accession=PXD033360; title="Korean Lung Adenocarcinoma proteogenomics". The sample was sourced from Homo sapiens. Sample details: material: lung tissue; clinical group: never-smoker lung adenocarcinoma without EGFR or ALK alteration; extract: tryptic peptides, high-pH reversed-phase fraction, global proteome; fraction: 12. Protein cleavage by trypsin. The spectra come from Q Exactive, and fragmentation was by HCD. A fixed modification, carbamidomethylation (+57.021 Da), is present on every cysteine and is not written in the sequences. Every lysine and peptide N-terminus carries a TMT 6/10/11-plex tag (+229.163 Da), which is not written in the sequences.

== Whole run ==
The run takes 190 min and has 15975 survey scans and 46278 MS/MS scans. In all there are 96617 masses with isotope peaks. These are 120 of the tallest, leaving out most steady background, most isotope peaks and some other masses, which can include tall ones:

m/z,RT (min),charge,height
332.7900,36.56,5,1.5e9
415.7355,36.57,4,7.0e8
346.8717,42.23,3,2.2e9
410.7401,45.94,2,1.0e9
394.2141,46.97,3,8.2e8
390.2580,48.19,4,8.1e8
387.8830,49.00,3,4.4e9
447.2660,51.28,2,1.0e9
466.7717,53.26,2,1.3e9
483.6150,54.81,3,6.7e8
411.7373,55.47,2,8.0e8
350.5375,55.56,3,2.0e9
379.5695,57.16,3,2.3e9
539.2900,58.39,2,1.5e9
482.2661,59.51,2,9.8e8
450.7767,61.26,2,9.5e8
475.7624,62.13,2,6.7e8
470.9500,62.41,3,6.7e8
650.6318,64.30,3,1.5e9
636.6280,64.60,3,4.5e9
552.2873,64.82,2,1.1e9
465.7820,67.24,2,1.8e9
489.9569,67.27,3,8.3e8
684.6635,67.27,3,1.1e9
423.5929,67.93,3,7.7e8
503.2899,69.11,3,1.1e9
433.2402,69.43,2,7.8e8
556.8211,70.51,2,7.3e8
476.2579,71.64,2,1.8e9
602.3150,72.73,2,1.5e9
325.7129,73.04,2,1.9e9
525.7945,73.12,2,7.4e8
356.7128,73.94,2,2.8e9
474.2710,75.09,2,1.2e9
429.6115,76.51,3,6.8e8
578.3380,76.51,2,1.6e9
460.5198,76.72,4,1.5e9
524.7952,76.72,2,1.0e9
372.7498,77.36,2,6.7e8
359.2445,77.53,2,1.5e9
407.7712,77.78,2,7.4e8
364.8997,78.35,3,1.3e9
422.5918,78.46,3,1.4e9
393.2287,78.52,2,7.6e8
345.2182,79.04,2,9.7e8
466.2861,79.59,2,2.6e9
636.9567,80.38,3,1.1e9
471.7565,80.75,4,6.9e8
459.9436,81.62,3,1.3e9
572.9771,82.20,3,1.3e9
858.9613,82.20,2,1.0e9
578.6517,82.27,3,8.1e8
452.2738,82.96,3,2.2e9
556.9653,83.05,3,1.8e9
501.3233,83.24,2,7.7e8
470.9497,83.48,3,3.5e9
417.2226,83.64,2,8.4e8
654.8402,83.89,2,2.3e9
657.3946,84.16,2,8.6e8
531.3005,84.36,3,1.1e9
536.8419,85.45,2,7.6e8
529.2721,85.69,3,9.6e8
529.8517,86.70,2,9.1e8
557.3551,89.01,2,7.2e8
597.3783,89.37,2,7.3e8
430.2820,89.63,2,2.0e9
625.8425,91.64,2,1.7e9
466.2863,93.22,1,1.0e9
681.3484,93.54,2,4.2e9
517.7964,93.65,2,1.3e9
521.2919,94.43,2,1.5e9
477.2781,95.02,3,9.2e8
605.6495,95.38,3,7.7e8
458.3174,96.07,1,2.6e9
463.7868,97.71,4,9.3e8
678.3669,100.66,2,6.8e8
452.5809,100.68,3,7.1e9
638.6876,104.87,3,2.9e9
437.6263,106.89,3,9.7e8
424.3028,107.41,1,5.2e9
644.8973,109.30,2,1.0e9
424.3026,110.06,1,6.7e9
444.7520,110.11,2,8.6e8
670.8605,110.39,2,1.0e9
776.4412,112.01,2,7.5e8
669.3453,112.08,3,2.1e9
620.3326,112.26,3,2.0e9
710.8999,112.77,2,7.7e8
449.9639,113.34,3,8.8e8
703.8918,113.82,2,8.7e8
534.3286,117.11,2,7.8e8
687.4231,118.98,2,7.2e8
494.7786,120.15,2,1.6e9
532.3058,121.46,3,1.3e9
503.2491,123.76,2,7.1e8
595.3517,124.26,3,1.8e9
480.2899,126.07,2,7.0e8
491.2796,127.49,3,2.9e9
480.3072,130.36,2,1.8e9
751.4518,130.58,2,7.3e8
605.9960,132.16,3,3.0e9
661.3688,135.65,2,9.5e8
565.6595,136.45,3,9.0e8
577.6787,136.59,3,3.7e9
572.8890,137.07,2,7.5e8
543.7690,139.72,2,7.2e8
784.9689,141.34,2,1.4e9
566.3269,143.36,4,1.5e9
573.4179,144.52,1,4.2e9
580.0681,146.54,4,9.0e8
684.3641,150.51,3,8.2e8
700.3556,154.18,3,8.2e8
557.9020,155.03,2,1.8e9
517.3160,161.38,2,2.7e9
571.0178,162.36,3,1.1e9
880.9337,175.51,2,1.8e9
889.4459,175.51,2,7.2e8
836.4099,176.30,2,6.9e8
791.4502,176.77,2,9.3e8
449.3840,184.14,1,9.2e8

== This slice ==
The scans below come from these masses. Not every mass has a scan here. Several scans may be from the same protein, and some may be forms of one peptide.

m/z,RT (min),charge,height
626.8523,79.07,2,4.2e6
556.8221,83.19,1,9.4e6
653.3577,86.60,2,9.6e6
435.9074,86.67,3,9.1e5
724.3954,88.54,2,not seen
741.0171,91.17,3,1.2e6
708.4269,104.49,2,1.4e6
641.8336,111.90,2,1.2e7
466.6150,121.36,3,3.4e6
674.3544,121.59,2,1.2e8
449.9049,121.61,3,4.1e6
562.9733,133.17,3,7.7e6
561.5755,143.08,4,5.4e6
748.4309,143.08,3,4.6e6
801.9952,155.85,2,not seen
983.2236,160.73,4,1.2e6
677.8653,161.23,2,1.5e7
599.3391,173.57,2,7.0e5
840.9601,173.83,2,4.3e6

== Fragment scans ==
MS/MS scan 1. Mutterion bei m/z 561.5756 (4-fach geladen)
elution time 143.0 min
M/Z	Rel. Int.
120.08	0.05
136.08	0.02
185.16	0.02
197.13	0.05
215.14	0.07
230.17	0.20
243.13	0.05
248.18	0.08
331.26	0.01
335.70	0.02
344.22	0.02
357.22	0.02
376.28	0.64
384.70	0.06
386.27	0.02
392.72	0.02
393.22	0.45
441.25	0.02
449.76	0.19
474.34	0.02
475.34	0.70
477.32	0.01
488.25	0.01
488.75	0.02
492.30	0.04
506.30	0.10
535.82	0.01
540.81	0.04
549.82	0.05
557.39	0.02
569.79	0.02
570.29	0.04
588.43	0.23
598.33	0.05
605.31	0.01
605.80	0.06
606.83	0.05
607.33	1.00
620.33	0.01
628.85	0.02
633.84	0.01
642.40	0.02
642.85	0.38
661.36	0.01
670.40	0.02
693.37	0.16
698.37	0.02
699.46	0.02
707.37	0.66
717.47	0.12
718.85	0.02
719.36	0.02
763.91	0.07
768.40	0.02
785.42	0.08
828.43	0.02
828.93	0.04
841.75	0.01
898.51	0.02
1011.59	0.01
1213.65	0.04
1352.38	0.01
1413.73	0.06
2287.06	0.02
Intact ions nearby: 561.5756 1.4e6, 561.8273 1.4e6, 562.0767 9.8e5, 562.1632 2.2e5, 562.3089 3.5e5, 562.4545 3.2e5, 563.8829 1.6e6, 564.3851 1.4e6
Fragment annotation: 376.28 -> y1; 475.34 -> y2; 588.43 -> y3; 717.47 -> y4; 386.27 -> b1; 670.40 -> b3; 335.70 -> b3^2; 785.42 -> b4; 393.22 -> b4^2; 898.51 -> b5; 449.76 -> b5^2; 1011.59 -> b6; 506.30 -> b6^2; 549.82 -> b7^2; 1213.65 -> b8; 607.33 -> b8^2; 642.85 -> b9^2; 1413.73 -> b10; 707.37 -> b10^2; 763.91 -> b11^2; 828.43 -> b12^2; 699.46 -> y4-H2O; 768.40 -> b4-NH3; 384.70 -> b4-NH3^2; 441.25 -> b5-NH3^2; 540.81 -> b7-H2O^2; 598.33 -> b8-H2O^2; 633.84 -> b9-H2O^2; 698.37 -> b10-H2O^2; 642.40 -> a3; 215.14 -> int(EI-CO); 243.13 -> int(EI); 120.08 -> imm F; 230.17 -> intact tag; 828.93 -> b12^2+i
Candidate sequences:
* RFHDIISDAEIEIVK (almost certain, 99%)
From: Prolyl 4-hydroxylase subunit alpha-1 (P4HA1, P13674)

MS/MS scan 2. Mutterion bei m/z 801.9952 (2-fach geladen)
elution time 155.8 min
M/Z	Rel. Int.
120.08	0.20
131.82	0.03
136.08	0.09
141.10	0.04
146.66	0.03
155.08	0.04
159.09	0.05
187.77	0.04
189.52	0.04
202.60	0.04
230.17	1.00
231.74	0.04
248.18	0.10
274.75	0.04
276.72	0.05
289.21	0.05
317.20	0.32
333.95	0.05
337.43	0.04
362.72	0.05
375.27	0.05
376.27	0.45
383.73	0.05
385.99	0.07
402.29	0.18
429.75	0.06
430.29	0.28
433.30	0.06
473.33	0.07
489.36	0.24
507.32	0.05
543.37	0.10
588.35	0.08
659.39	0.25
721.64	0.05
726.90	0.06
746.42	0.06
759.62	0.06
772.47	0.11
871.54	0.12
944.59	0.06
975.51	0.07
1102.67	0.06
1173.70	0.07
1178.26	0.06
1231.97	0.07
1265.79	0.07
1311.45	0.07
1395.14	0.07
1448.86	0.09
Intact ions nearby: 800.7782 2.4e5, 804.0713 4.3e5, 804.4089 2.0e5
Fragment annotation: 376.27 -> y1; 489.36 -> y2; 1102.67 -> y8; 1173.70 -> y9; 317.20 -> b1; 430.29 -> b2; 588.35 -> b4; 659.39 -> b5; 772.47 -> b6; 871.54 -> b7; 289.21 -> a1; 402.29 -> a2; 473.33 -> a3; 230.17 -> intact tag
Candidate sequences:
* SIASAIVNELK (almost certain, 99%)
From: Dual E2 ubiquitin-conjugating enzyme/E3 ubiquitin-protein ligase BIRC6 (BIRC6, Q9NR09)

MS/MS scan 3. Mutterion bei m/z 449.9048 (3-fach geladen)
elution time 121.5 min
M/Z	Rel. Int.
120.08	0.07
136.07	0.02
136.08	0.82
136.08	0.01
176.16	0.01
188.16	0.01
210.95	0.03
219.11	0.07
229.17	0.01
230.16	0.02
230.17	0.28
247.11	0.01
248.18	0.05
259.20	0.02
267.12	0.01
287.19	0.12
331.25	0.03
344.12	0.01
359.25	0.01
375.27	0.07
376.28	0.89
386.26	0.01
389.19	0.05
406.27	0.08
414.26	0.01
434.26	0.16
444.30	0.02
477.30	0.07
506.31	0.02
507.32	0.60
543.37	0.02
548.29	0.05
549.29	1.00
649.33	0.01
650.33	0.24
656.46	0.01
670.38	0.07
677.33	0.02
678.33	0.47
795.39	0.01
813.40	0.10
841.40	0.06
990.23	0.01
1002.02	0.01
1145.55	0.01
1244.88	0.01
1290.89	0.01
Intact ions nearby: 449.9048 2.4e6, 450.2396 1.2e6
Fragment annotation: 376.28 -> y1; 507.32 -> y2; 670.38 -> y3; 287.19 -> b1; 434.26 -> b2; 549.29 -> b3; 678.33 -> b4; 841.40 -> b5; 359.25 -> y1-NH3; 259.20 -> a1; 406.27 -> a2; 650.33 -> a4; 813.40 -> a5; 120.08 -> imm F; 136.08 -> imm Y; 230.17 -> intact tag
Candidate sequences:
* GFDEYMK (almost certain, 99%)
From: Fatty acid-binding protein 5 (FABP5, Q01469)

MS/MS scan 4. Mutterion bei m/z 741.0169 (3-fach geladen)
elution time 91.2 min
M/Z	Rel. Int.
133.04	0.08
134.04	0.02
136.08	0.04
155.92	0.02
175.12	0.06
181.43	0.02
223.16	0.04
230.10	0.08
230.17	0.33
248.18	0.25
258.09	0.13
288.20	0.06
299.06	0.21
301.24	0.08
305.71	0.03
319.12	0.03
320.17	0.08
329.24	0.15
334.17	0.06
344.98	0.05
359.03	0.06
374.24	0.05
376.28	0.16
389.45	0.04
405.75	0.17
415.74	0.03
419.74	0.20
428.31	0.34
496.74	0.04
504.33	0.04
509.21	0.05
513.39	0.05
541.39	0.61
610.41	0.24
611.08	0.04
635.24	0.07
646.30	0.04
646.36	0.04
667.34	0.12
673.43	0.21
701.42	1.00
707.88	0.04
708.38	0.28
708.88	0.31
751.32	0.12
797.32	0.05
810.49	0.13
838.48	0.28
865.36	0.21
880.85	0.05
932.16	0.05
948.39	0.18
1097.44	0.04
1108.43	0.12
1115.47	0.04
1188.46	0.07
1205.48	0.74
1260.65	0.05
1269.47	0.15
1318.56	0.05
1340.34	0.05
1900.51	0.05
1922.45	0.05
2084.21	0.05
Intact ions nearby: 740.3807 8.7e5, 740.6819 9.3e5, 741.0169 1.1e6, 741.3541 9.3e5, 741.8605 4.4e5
Fragment annotation: 175.12 -> y1; 509.21 -> y4; 751.32 -> y7; 865.36 -> y8; 1269.47 -> y11; 635.24 -> y11^2; 329.24 -> b1; 428.31 -> b2; 541.39 -> b3; 701.42 -> b4; 838.48 -> b5; 419.74 -> b5^2; 948.39 -> y9-CH4SO; 1108.43 -> y10-CH4SO; 1205.48 -> y11-CH4SO; 1318.56 -> y12-CH4SO; 301.24 -> a1; 513.39 -> a3; 673.43 -> a4; 810.49 -> a5; 133.04 -> imm C(cam); 230.17 -> intact tag
Candidate sequences:
* VVICHLPCM[Oxidation]NGGQCSSR as its M+1 isotope (highly likely, 90%)
* VVICHLP[Oxidation]CMNGGQCSSR as its M+1 isotope (less likely, 5%)
From: Latent-transforming growth factor beta-binding protein 1 (LTBP1, Q14766)

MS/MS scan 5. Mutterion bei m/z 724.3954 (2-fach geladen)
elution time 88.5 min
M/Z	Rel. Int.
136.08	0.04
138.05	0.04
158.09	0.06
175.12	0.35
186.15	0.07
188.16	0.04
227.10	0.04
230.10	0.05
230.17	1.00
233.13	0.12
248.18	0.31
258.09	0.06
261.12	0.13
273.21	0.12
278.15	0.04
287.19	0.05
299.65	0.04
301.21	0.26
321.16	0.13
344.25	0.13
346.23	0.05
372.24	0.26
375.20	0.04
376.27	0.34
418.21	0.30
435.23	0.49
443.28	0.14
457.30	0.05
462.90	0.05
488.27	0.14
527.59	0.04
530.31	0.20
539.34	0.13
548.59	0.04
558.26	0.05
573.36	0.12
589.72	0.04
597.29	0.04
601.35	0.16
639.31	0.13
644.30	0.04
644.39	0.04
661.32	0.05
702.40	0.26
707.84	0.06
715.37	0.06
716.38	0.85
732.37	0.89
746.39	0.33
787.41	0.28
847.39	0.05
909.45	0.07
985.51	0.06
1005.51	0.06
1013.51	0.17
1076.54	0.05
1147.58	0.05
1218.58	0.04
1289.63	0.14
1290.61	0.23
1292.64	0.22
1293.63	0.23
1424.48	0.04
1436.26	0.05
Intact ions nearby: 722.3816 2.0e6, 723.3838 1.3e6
Fragment annotation: 376.27 -> y1; 539.34 -> y2; 702.40 -> y3; 1005.51 -> y6; 1076.54 -> y7; 1147.58 -> y8; 301.21 -> b1; 372.24 -> b2; 443.28 -> b3; 530.31 -> b4; 746.39 -> b6; 909.45 -> b7; 273.21 -> a1; 344.25 -> a2; 136.08 -> imm Y; 230.17 -> intact tag
Candidate sequences:
* AAASTDYYK (almost certain, 99%)
From: Pyruvate dehydrogenase E1 component subunit alpha, somatic form, mitochondrial (PDHA1, P08559)
Probable second peptide in the scan: GSNLDAPEPYR (2+), giving 175.12 -> y1; 435.23 -> y3; 488.27 -> b3; 601.35 -> b4; 716.38 -> b5; 732.37 -> y6; 787.41 -> b6; 847.39 -> y7; 1013.51 -> b8

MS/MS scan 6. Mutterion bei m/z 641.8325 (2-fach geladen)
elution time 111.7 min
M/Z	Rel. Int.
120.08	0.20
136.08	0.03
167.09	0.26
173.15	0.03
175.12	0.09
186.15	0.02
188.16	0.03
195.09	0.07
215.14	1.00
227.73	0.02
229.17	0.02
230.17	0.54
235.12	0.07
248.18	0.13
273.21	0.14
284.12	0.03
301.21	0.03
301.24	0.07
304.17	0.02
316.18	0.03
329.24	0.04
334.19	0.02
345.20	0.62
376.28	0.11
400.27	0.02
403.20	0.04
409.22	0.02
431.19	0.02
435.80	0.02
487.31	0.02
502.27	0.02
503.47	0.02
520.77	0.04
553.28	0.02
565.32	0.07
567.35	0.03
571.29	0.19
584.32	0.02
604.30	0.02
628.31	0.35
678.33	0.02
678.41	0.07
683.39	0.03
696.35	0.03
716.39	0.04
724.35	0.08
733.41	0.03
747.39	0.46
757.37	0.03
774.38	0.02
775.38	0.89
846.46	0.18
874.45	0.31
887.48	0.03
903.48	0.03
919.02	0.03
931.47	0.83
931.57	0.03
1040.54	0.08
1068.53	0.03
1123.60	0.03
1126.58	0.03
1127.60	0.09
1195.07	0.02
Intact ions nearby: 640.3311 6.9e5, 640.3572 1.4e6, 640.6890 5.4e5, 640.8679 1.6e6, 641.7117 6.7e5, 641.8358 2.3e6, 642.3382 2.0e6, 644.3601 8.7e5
Fragment annotation: 215.14 -> y2; 409.22 -> y4; 345.20 -> b1; 571.29 -> b3; 628.31 -> b4; 775.38 -> b5; 874.45 -> b6; 931.47 -> b7; 1068.53 -> b8; 334.19 -> y3-H2O; 553.28 -> b3-H2O; 757.37 -> b5-H2O; 747.39 -> a5; 846.46 -> a6; 903.48 -> a7; 1040.54 -> a8; 167.09 -> int(GH-CO); 195.09 -> int(GH); 235.12 -> int(HP); 284.12 -> int(PEG); 304.17 -> int(GFV); 431.19 -> int(PEGF); 120.08 -> imm F; 230.17 -> intact tag
Candidate sequences:
* DPEGFVGHPV (almost certain, 99%)
From: Prolyl 4-hydroxylase subunit alpha-1 (P4HA1, P13674)

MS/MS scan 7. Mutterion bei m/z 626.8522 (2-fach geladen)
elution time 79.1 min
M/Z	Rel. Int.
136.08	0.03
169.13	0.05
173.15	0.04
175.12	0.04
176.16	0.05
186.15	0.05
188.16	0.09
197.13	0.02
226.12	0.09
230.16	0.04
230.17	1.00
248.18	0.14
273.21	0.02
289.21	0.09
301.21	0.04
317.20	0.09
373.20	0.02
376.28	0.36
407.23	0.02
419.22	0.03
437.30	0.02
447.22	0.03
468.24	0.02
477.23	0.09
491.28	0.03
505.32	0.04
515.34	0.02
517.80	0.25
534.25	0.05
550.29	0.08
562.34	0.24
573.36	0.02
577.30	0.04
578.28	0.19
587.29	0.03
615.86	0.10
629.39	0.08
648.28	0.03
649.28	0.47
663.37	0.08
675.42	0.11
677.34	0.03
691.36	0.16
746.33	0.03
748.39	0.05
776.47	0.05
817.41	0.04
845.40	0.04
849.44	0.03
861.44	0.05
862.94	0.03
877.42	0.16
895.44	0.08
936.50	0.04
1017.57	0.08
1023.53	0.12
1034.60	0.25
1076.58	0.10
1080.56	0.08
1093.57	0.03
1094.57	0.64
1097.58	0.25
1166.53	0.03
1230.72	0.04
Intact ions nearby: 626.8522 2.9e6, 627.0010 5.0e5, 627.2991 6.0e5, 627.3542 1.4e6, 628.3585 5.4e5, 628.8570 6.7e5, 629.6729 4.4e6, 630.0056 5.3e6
Fragment annotation: 376.28 -> y1; 505.32 -> y2; 562.34 -> y3; 675.42 -> y4; 776.47 -> y5; 936.50 -> y6; 317.20 -> b1; 477.23 -> b2; 578.28 -> b3; 691.36 -> b4; 748.39 -> b5; 877.42 -> b6; 289.21 -> a1; 550.29 -> a3; 663.37 -> a4; 849.44 -> a6; 230.17 -> intact tag
Candidate sequences:
* SCTLGEK (almost certain, 99%)
From: Fatty acid-binding protein 5 (FABP5, Q01469)

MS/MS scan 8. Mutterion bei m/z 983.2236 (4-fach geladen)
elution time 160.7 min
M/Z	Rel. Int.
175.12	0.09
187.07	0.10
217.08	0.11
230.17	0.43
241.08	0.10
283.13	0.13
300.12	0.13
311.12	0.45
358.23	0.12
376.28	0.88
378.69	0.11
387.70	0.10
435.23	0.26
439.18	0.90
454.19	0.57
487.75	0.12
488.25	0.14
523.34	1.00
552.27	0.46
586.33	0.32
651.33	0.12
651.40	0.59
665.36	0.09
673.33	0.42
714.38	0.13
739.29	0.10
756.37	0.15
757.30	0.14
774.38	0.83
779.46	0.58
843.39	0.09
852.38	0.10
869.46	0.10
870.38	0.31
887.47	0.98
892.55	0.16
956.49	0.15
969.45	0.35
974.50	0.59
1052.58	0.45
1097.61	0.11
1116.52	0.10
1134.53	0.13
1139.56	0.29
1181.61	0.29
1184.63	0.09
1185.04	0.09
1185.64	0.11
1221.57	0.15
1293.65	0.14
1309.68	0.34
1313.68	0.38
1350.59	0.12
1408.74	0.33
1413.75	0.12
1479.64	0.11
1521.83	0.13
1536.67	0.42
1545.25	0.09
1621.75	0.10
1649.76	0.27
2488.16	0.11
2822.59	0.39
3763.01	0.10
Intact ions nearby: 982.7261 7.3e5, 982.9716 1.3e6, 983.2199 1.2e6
Fragment annotation: 376.28 -> y1; 523.34 -> y2; 651.40 -> y3; 779.46 -> y4; 892.55 -> y5; 1052.58 -> y6; 1181.61 -> y7; 1309.68 -> y8; 1408.74 -> y9; 1521.83 -> y10; 869.46 -> y12^2; 1139.56 -> y18^2; 358.23 -> b1; 673.33 -> b4; 774.38 -> b5; 887.47 -> b6; 974.50 -> b7; 1134.53 -> b8; 1221.57 -> b9; 1350.59 -> b10; 1479.64 -> b11; 1536.67 -> b12; 1649.76 -> b13; 756.37 -> b5-H2O; 956.49 -> b7-H2O; 1116.52 -> b8-H2O; 1621.75 -> a13; 187.07 -> int(GE); 217.08 -> int(SE); 300.12 -> int(PSD); 454.19 -> int(PGPSD); 230.17 -> intact tag
Candidate sequences:
* QGEETLSCSEEGLPGPSDSSELVQECLQQFK as its M+3 isotope (almost certain, 99%)
From: Hexokinase-3 (HK3, P52790)

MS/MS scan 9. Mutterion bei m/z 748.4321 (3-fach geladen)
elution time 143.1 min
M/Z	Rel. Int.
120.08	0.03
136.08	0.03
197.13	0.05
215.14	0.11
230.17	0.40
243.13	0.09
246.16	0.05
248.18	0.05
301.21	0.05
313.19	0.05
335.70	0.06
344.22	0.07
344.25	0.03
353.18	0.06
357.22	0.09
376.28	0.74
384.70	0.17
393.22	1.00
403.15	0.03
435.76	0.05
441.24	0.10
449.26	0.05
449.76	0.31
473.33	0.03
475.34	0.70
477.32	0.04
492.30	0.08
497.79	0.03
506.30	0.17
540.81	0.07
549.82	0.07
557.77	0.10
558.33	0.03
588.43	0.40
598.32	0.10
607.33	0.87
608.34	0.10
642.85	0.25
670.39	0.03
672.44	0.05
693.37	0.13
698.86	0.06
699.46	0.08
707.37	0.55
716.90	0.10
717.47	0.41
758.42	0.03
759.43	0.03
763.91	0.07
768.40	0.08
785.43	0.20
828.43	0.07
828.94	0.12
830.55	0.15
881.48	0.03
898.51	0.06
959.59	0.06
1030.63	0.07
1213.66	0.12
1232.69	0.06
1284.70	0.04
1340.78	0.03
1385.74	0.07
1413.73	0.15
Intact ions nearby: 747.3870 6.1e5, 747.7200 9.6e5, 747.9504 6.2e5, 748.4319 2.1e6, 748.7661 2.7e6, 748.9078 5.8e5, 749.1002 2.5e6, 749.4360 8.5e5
Same neutral mass as scan 1, at another charge and at about the same time. Recurring here: scan 1's b10, b10^2, b11^2, b12^2, y1, y2, y3 and y4.
Fragment annotation: 376.28 -> y1; 475.34 -> y2; 588.43 -> y3; 717.47 -> y4; 830.55 -> y5; 959.59 -> y6; 1030.63 -> y7; 1232.69 -> y9; 670.39 -> b3; 335.70 -> b3^2; 785.43 -> b4; 393.22 -> b4^2; 898.51 -> b5; 449.76 -> b5^2; 506.30 -> b6^2; 549.82 -> b7^2; 1213.66 -> b8; 607.33 -> b8^2; 1284.70 -> b9; 642.85 -> b9^2; 1413.73 -> b10; 707.37 -> b10^2; 763.91 -> b11^2; 828.43 -> b12^2; 699.46 -> y4-H2O; 768.40 -> b4-NH3; 384.70 -> b4-NH3^2; 881.48 -> b5-NH3; 441.24 -> b5-NH3^2; 497.79 -> b6-NH3^2; 540.81 -> b7-H2O^2; 598.32 -> b8-H2O^2; 698.86 -> b10-NH3^2; 1385.74 -> a10; 215.14 -> int(EI-CO); 243.13 -> int(EI); 403.15 -> int(SDAE); 120.08 -> imm F; 230.17 -> intact tag; 828.94 -> b12^2+i
Candidate sequences:
* RFHDIISDAEIEIVK (almost certain, 99%)
From: Prolyl 4-hydroxylase subunit alpha-1 (P4HA1, P13674)

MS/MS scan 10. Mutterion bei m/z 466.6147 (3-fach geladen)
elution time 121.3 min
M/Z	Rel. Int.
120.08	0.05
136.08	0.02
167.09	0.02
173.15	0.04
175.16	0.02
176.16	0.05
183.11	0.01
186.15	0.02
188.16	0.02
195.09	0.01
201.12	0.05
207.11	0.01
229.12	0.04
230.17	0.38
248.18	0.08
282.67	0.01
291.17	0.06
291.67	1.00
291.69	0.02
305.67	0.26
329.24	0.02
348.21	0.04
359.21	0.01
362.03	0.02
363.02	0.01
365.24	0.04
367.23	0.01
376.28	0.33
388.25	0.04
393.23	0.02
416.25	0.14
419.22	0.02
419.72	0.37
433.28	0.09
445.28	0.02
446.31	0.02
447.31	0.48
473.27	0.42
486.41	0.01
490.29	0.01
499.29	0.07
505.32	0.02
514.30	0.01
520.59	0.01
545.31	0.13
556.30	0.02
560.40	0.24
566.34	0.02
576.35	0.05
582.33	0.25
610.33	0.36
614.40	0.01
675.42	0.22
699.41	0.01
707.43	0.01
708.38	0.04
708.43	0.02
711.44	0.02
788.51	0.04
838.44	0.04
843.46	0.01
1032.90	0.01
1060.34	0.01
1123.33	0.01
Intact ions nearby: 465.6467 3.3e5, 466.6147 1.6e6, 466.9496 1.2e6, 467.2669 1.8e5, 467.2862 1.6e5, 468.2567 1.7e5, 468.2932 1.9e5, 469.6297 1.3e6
Fragment annotation: 376.28 -> y1; 447.31 -> y2; 560.40 -> y3; 675.42 -> y4; 788.51 -> y5; 416.25 -> b1; 473.27 -> b2; 610.33 -> b3; 305.67 -> b3^2; 838.44 -> b5; 419.72 -> b5^2; 388.25 -> a1; 445.28 -> a2; 582.33 -> a3; 167.09 -> int(GH-CO); 195.09 -> int(GH); 201.12 -> int(LD-CO); 229.12 -> int(LD); 230.17 -> intact tag
Candidate sequences:
* WGHLDLAK (almost certain, 99%)
From: Protein O-mannosyl-transferase TMTC4 (TMTC4, Q5T4D3)

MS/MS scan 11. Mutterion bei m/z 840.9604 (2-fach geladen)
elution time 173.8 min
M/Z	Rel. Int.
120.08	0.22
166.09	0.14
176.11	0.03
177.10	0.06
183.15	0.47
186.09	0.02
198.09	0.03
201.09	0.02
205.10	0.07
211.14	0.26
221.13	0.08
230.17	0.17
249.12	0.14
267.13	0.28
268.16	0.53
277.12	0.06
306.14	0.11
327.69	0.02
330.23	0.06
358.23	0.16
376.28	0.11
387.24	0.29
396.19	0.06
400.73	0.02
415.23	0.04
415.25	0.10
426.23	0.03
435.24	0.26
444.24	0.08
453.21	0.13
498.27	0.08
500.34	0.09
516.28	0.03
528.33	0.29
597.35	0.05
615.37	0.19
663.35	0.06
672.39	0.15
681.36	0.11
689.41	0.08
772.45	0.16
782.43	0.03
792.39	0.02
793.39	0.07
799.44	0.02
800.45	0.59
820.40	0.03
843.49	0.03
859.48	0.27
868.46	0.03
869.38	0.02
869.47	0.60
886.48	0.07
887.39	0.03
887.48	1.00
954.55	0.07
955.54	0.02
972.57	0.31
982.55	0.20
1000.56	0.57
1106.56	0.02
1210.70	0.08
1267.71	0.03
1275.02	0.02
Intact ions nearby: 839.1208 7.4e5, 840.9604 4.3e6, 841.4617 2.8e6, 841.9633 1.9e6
Fragment annotation: 166.09 -> y1; 267.13 -> y2; 681.36 -> y6; 358.23 -> b1; 415.25 -> b2; 528.33 -> b3; 615.37 -> b4; 672.39 -> b5; 800.45 -> b6; 887.48 -> b7; 1000.56 -> b8; 1210.70 -> b10; 1267.71 -> b11; 249.12 -> y2-H2O; 396.19 -> y3-H2O; 453.21 -> y4-H2O; 663.35 -> y6-H2O; 597.35 -> b4-H2O; 782.43 -> b6-H2O; 869.47 -> b7-H2O; 982.55 -> b8-H2O; 330.23 -> a1; 500.34 -> a3; 772.45 -> a6; 859.48 -> a7; 972.57 -> a8; 177.10 -> int(GF-CO); 183.15 -> int(LP-CO); 186.09 -> int(GQ); 205.10 -> int(GF); 211.14 -> int(LP); 268.16 -> int(PLG); 306.14 -> int(GFT); 426.23 -> int(QSLP); 516.28 -> int(PLGFT); 120.08 -> imm F; 230.17 -> intact tag
Candidate sequences:
* QGLSGQSLPLGFTF (almost certain, 99%)
From: Hexokinase-3 (HK3, P52790)

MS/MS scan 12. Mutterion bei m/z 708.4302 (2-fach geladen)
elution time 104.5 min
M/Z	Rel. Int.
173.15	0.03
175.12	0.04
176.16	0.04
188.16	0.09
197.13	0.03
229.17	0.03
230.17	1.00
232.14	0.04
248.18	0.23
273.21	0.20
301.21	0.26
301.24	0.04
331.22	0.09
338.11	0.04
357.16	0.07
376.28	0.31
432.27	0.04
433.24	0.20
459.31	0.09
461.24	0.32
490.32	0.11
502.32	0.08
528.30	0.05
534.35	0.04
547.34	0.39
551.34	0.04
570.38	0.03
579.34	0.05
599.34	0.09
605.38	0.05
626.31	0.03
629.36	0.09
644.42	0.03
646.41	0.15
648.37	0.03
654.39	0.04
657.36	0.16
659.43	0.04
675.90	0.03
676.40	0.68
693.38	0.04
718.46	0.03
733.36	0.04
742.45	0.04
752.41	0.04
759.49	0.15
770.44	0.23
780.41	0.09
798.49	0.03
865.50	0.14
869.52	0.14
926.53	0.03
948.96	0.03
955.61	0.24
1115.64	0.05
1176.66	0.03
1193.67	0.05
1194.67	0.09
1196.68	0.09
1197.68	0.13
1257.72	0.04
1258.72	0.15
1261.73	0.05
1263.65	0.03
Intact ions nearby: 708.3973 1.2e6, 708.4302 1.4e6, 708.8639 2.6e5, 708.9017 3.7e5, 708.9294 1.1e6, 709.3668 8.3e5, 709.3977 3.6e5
Fragment annotation: 376.28 -> y1; 490.32 -> y2; 547.34 -> y3; 646.41 -> y4; 759.49 -> y5; 955.61 -> y7; 1115.64 -> y8; 301.21 -> b1; 461.24 -> b2; 657.36 -> b4; 770.44 -> b5; 869.52 -> b6; 926.53 -> b7; 273.21 -> a1; 433.24 -> a2; 629.36 -> a4; 742.45 -> a5; 197.13 -> int(PV); 357.16 -> int(CPV); 230.17 -> intact tag
Candidate sequences:
* ACPVLVGNK (highly likely, 90%)
From: Prolyl 4-hydroxylase subunit alpha-1 (P4HA1, P13674)

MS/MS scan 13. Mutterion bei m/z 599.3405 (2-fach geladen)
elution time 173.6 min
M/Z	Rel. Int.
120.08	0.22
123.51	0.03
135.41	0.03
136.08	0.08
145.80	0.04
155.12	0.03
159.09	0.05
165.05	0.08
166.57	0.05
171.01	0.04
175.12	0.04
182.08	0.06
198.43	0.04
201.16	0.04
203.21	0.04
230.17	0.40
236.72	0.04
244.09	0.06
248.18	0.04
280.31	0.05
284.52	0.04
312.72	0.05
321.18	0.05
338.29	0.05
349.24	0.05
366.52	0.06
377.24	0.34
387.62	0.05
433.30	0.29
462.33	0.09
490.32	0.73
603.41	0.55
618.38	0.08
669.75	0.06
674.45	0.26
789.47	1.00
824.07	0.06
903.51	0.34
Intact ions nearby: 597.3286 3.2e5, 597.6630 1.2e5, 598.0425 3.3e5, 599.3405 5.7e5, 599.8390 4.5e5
Fragment annotation: 182.08 -> y1; 377.24 -> b1; 490.32 -> b2; 603.41 -> b3; 674.45 -> b4; 789.47 -> b5; 903.51 -> b6; 349.24 -> a1; 462.33 -> a2; 120.08 -> imm F; 136.08 -> imm Y; 230.17 -> intact tag
Candidate sequences:
* FLLADNLY (almost certain, 99%)
From: Prefoldin subunit 3 (VBP1, P61758)

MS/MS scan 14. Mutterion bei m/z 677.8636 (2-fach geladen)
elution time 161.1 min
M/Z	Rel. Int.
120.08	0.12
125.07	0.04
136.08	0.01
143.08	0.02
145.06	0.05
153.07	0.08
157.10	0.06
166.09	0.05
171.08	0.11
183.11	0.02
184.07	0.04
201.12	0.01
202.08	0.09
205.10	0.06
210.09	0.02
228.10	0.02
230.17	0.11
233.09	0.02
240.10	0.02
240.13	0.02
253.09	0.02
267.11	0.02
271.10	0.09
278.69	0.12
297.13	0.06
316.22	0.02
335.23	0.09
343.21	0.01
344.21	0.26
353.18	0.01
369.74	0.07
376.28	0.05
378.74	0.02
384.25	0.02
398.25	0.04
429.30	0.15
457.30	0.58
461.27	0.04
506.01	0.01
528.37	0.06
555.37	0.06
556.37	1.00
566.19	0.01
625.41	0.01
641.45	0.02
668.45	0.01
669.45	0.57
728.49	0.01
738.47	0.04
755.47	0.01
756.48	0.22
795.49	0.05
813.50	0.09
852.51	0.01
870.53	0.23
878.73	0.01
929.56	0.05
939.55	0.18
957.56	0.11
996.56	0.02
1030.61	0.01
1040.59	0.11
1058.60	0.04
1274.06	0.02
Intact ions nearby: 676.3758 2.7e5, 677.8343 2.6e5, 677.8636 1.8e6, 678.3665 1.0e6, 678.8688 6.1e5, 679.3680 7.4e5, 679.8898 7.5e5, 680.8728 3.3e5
Fragment annotation: 166.09 -> y1; 297.13 -> y2; 344.21 -> b1; 457.30 -> b2; 556.37 -> b3; 669.45 -> b4; 756.48 -> b5; 813.50 -> b6; 870.53 -> b7; 957.56 -> b8; 1058.60 -> b9; 738.47 -> b5-H2O; 795.49 -> b6-H2O; 852.51 -> b7-H2O; 939.55 -> b8-H2O; 1040.59 -> b9-H2O; 316.22 -> a1; 429.30 -> a2; 528.37 -> a3; 641.45 -> a4; 728.49 -> a5; 929.56 -> a8; 1030.61 -> a9; 145.06 -> int(SG); 183.11 -> int(LS-H2O); 184.07 -> int(SGG-H2O); 201.12 -> int(LS); 202.08 -> int(SGG); 205.10 -> int(TM-CO); 233.09 -> int(TM); 120.08 -> imm F; 230.17 -> intact tag
Candidate sequences:
* NIVLSGGSTMF (almost certain, 99%)
From: Actin-related protein 3 (ACTR3, P61158)

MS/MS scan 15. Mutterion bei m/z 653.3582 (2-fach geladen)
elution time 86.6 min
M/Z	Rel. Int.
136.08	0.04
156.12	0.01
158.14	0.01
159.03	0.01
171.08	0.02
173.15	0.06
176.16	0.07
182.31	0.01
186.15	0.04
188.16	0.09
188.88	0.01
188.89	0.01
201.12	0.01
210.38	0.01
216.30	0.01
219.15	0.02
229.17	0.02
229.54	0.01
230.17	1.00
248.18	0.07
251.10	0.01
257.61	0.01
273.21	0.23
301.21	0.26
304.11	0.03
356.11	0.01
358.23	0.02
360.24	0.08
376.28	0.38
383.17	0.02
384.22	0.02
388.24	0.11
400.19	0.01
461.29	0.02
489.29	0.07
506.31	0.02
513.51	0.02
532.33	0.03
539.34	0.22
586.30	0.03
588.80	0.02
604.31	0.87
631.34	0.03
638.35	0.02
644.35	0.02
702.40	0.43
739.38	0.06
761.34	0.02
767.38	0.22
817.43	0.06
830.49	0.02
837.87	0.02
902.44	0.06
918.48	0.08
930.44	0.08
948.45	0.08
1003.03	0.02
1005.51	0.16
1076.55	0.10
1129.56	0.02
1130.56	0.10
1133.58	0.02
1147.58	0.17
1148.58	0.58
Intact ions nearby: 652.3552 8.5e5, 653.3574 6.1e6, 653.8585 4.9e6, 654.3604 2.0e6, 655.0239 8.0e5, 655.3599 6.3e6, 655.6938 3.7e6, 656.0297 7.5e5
Against scan 5, this peptide measures about 142.07 Da lighter. Recurring here: that scan's b1, y1, y2, y3 and y6. Shifted by that mass: scan 5's b4 to 388.24 (b2 here), b6 to 604.31 (b4 here), b7 to 767.38 (b5 here).
Fragment annotation: 376.28 -> y1; 539.34 -> y2; 702.40 -> y3; 817.43 -> y4; 918.48 -> y5; 1005.51 -> y6; 301.21 -> b1; 388.24 -> b2; 489.29 -> b3; 604.31 -> b4; 767.38 -> b5; 930.44 -> b6; 586.30 -> b4-H2O; 273.21 -> a1; 360.24 -> a2; 461.29 -> a3; 739.38 -> a5; 902.44 -> a6; 644.35 -> p-H2O^2; 304.11 -> int(STD); 136.08 -> imm Y; 230.17 -> intact tag
Candidate sequences:
* ASTDYYK (almost certain, 99%)
From: Pyruvate dehydrogenase E1 component subunit alpha, somatic form, mitochondrial (PDHA1, P08559)

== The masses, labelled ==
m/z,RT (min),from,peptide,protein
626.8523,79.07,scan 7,SCTLGEK,FABP5
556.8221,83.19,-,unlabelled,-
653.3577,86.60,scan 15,ASTDYYK,PDHA1
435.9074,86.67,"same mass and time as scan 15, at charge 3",ASTDYYK,PDHA1
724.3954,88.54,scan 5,AAASTDYYK,PDHA1
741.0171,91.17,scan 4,VVICHLPCM[Oxidation]NGGQCSSR as its M+1 isotope (site uncertain),LTBP1
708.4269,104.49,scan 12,ACPVLVGNK,P4HA1
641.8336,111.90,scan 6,DPEGFVGHPV,P4HA1
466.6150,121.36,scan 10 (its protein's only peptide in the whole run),WGHLDLAK,TMTC4 (rests on one peptide)
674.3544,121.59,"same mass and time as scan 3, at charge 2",GFDEYMK,FABP5
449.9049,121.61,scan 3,GFDEYMK,FABP5
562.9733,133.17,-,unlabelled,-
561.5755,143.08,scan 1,RFHDIISDAEIEIVK,P4HA1
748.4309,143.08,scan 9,RFHDIISDAEIEIVK,P4HA1
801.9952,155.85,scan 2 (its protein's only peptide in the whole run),SIASAIVNELK,BIRC6 (rests on one peptide)
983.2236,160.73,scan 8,QGEETLSCSEEGLPGPSDSSELVQECLQQFK as its M+3 isotope,HK3
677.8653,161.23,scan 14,NIVLSGGSTMF,ACTR3
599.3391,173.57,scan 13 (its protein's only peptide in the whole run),FLLADNLY,VBP1 (rests on one peptide)
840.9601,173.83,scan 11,QGLSGQSLPLGFTF,HK3

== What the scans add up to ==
- Scans 1, 6, 9 and 12: 3 peptides of Prolyl 4-hydroxylase subunit alpha-1 (P4HA1, P13674). These scans cover residues 73-82, 339-353 and 502-510 of its 534 residues.
- Scans 3 and 7: 2 peptides of Fatty acid-binding protein 5 (FABP5, Q01469). These scans cover residues 18-24 and 66-72 of its 135 residues.
- Scans 5 and 15: 2 peptides of Pyruvate dehydrogenase E1 component subunit alpha, somatic form, mitochondrial (PDHA1, P08559). These scans cover residues 236-244 of its 390 residues.
- Scans 8 and 11: 2 peptides of Hexokinase-3 (HK3, P52790). These scans cover residues 11-41 and 595-608 of its 923 residues.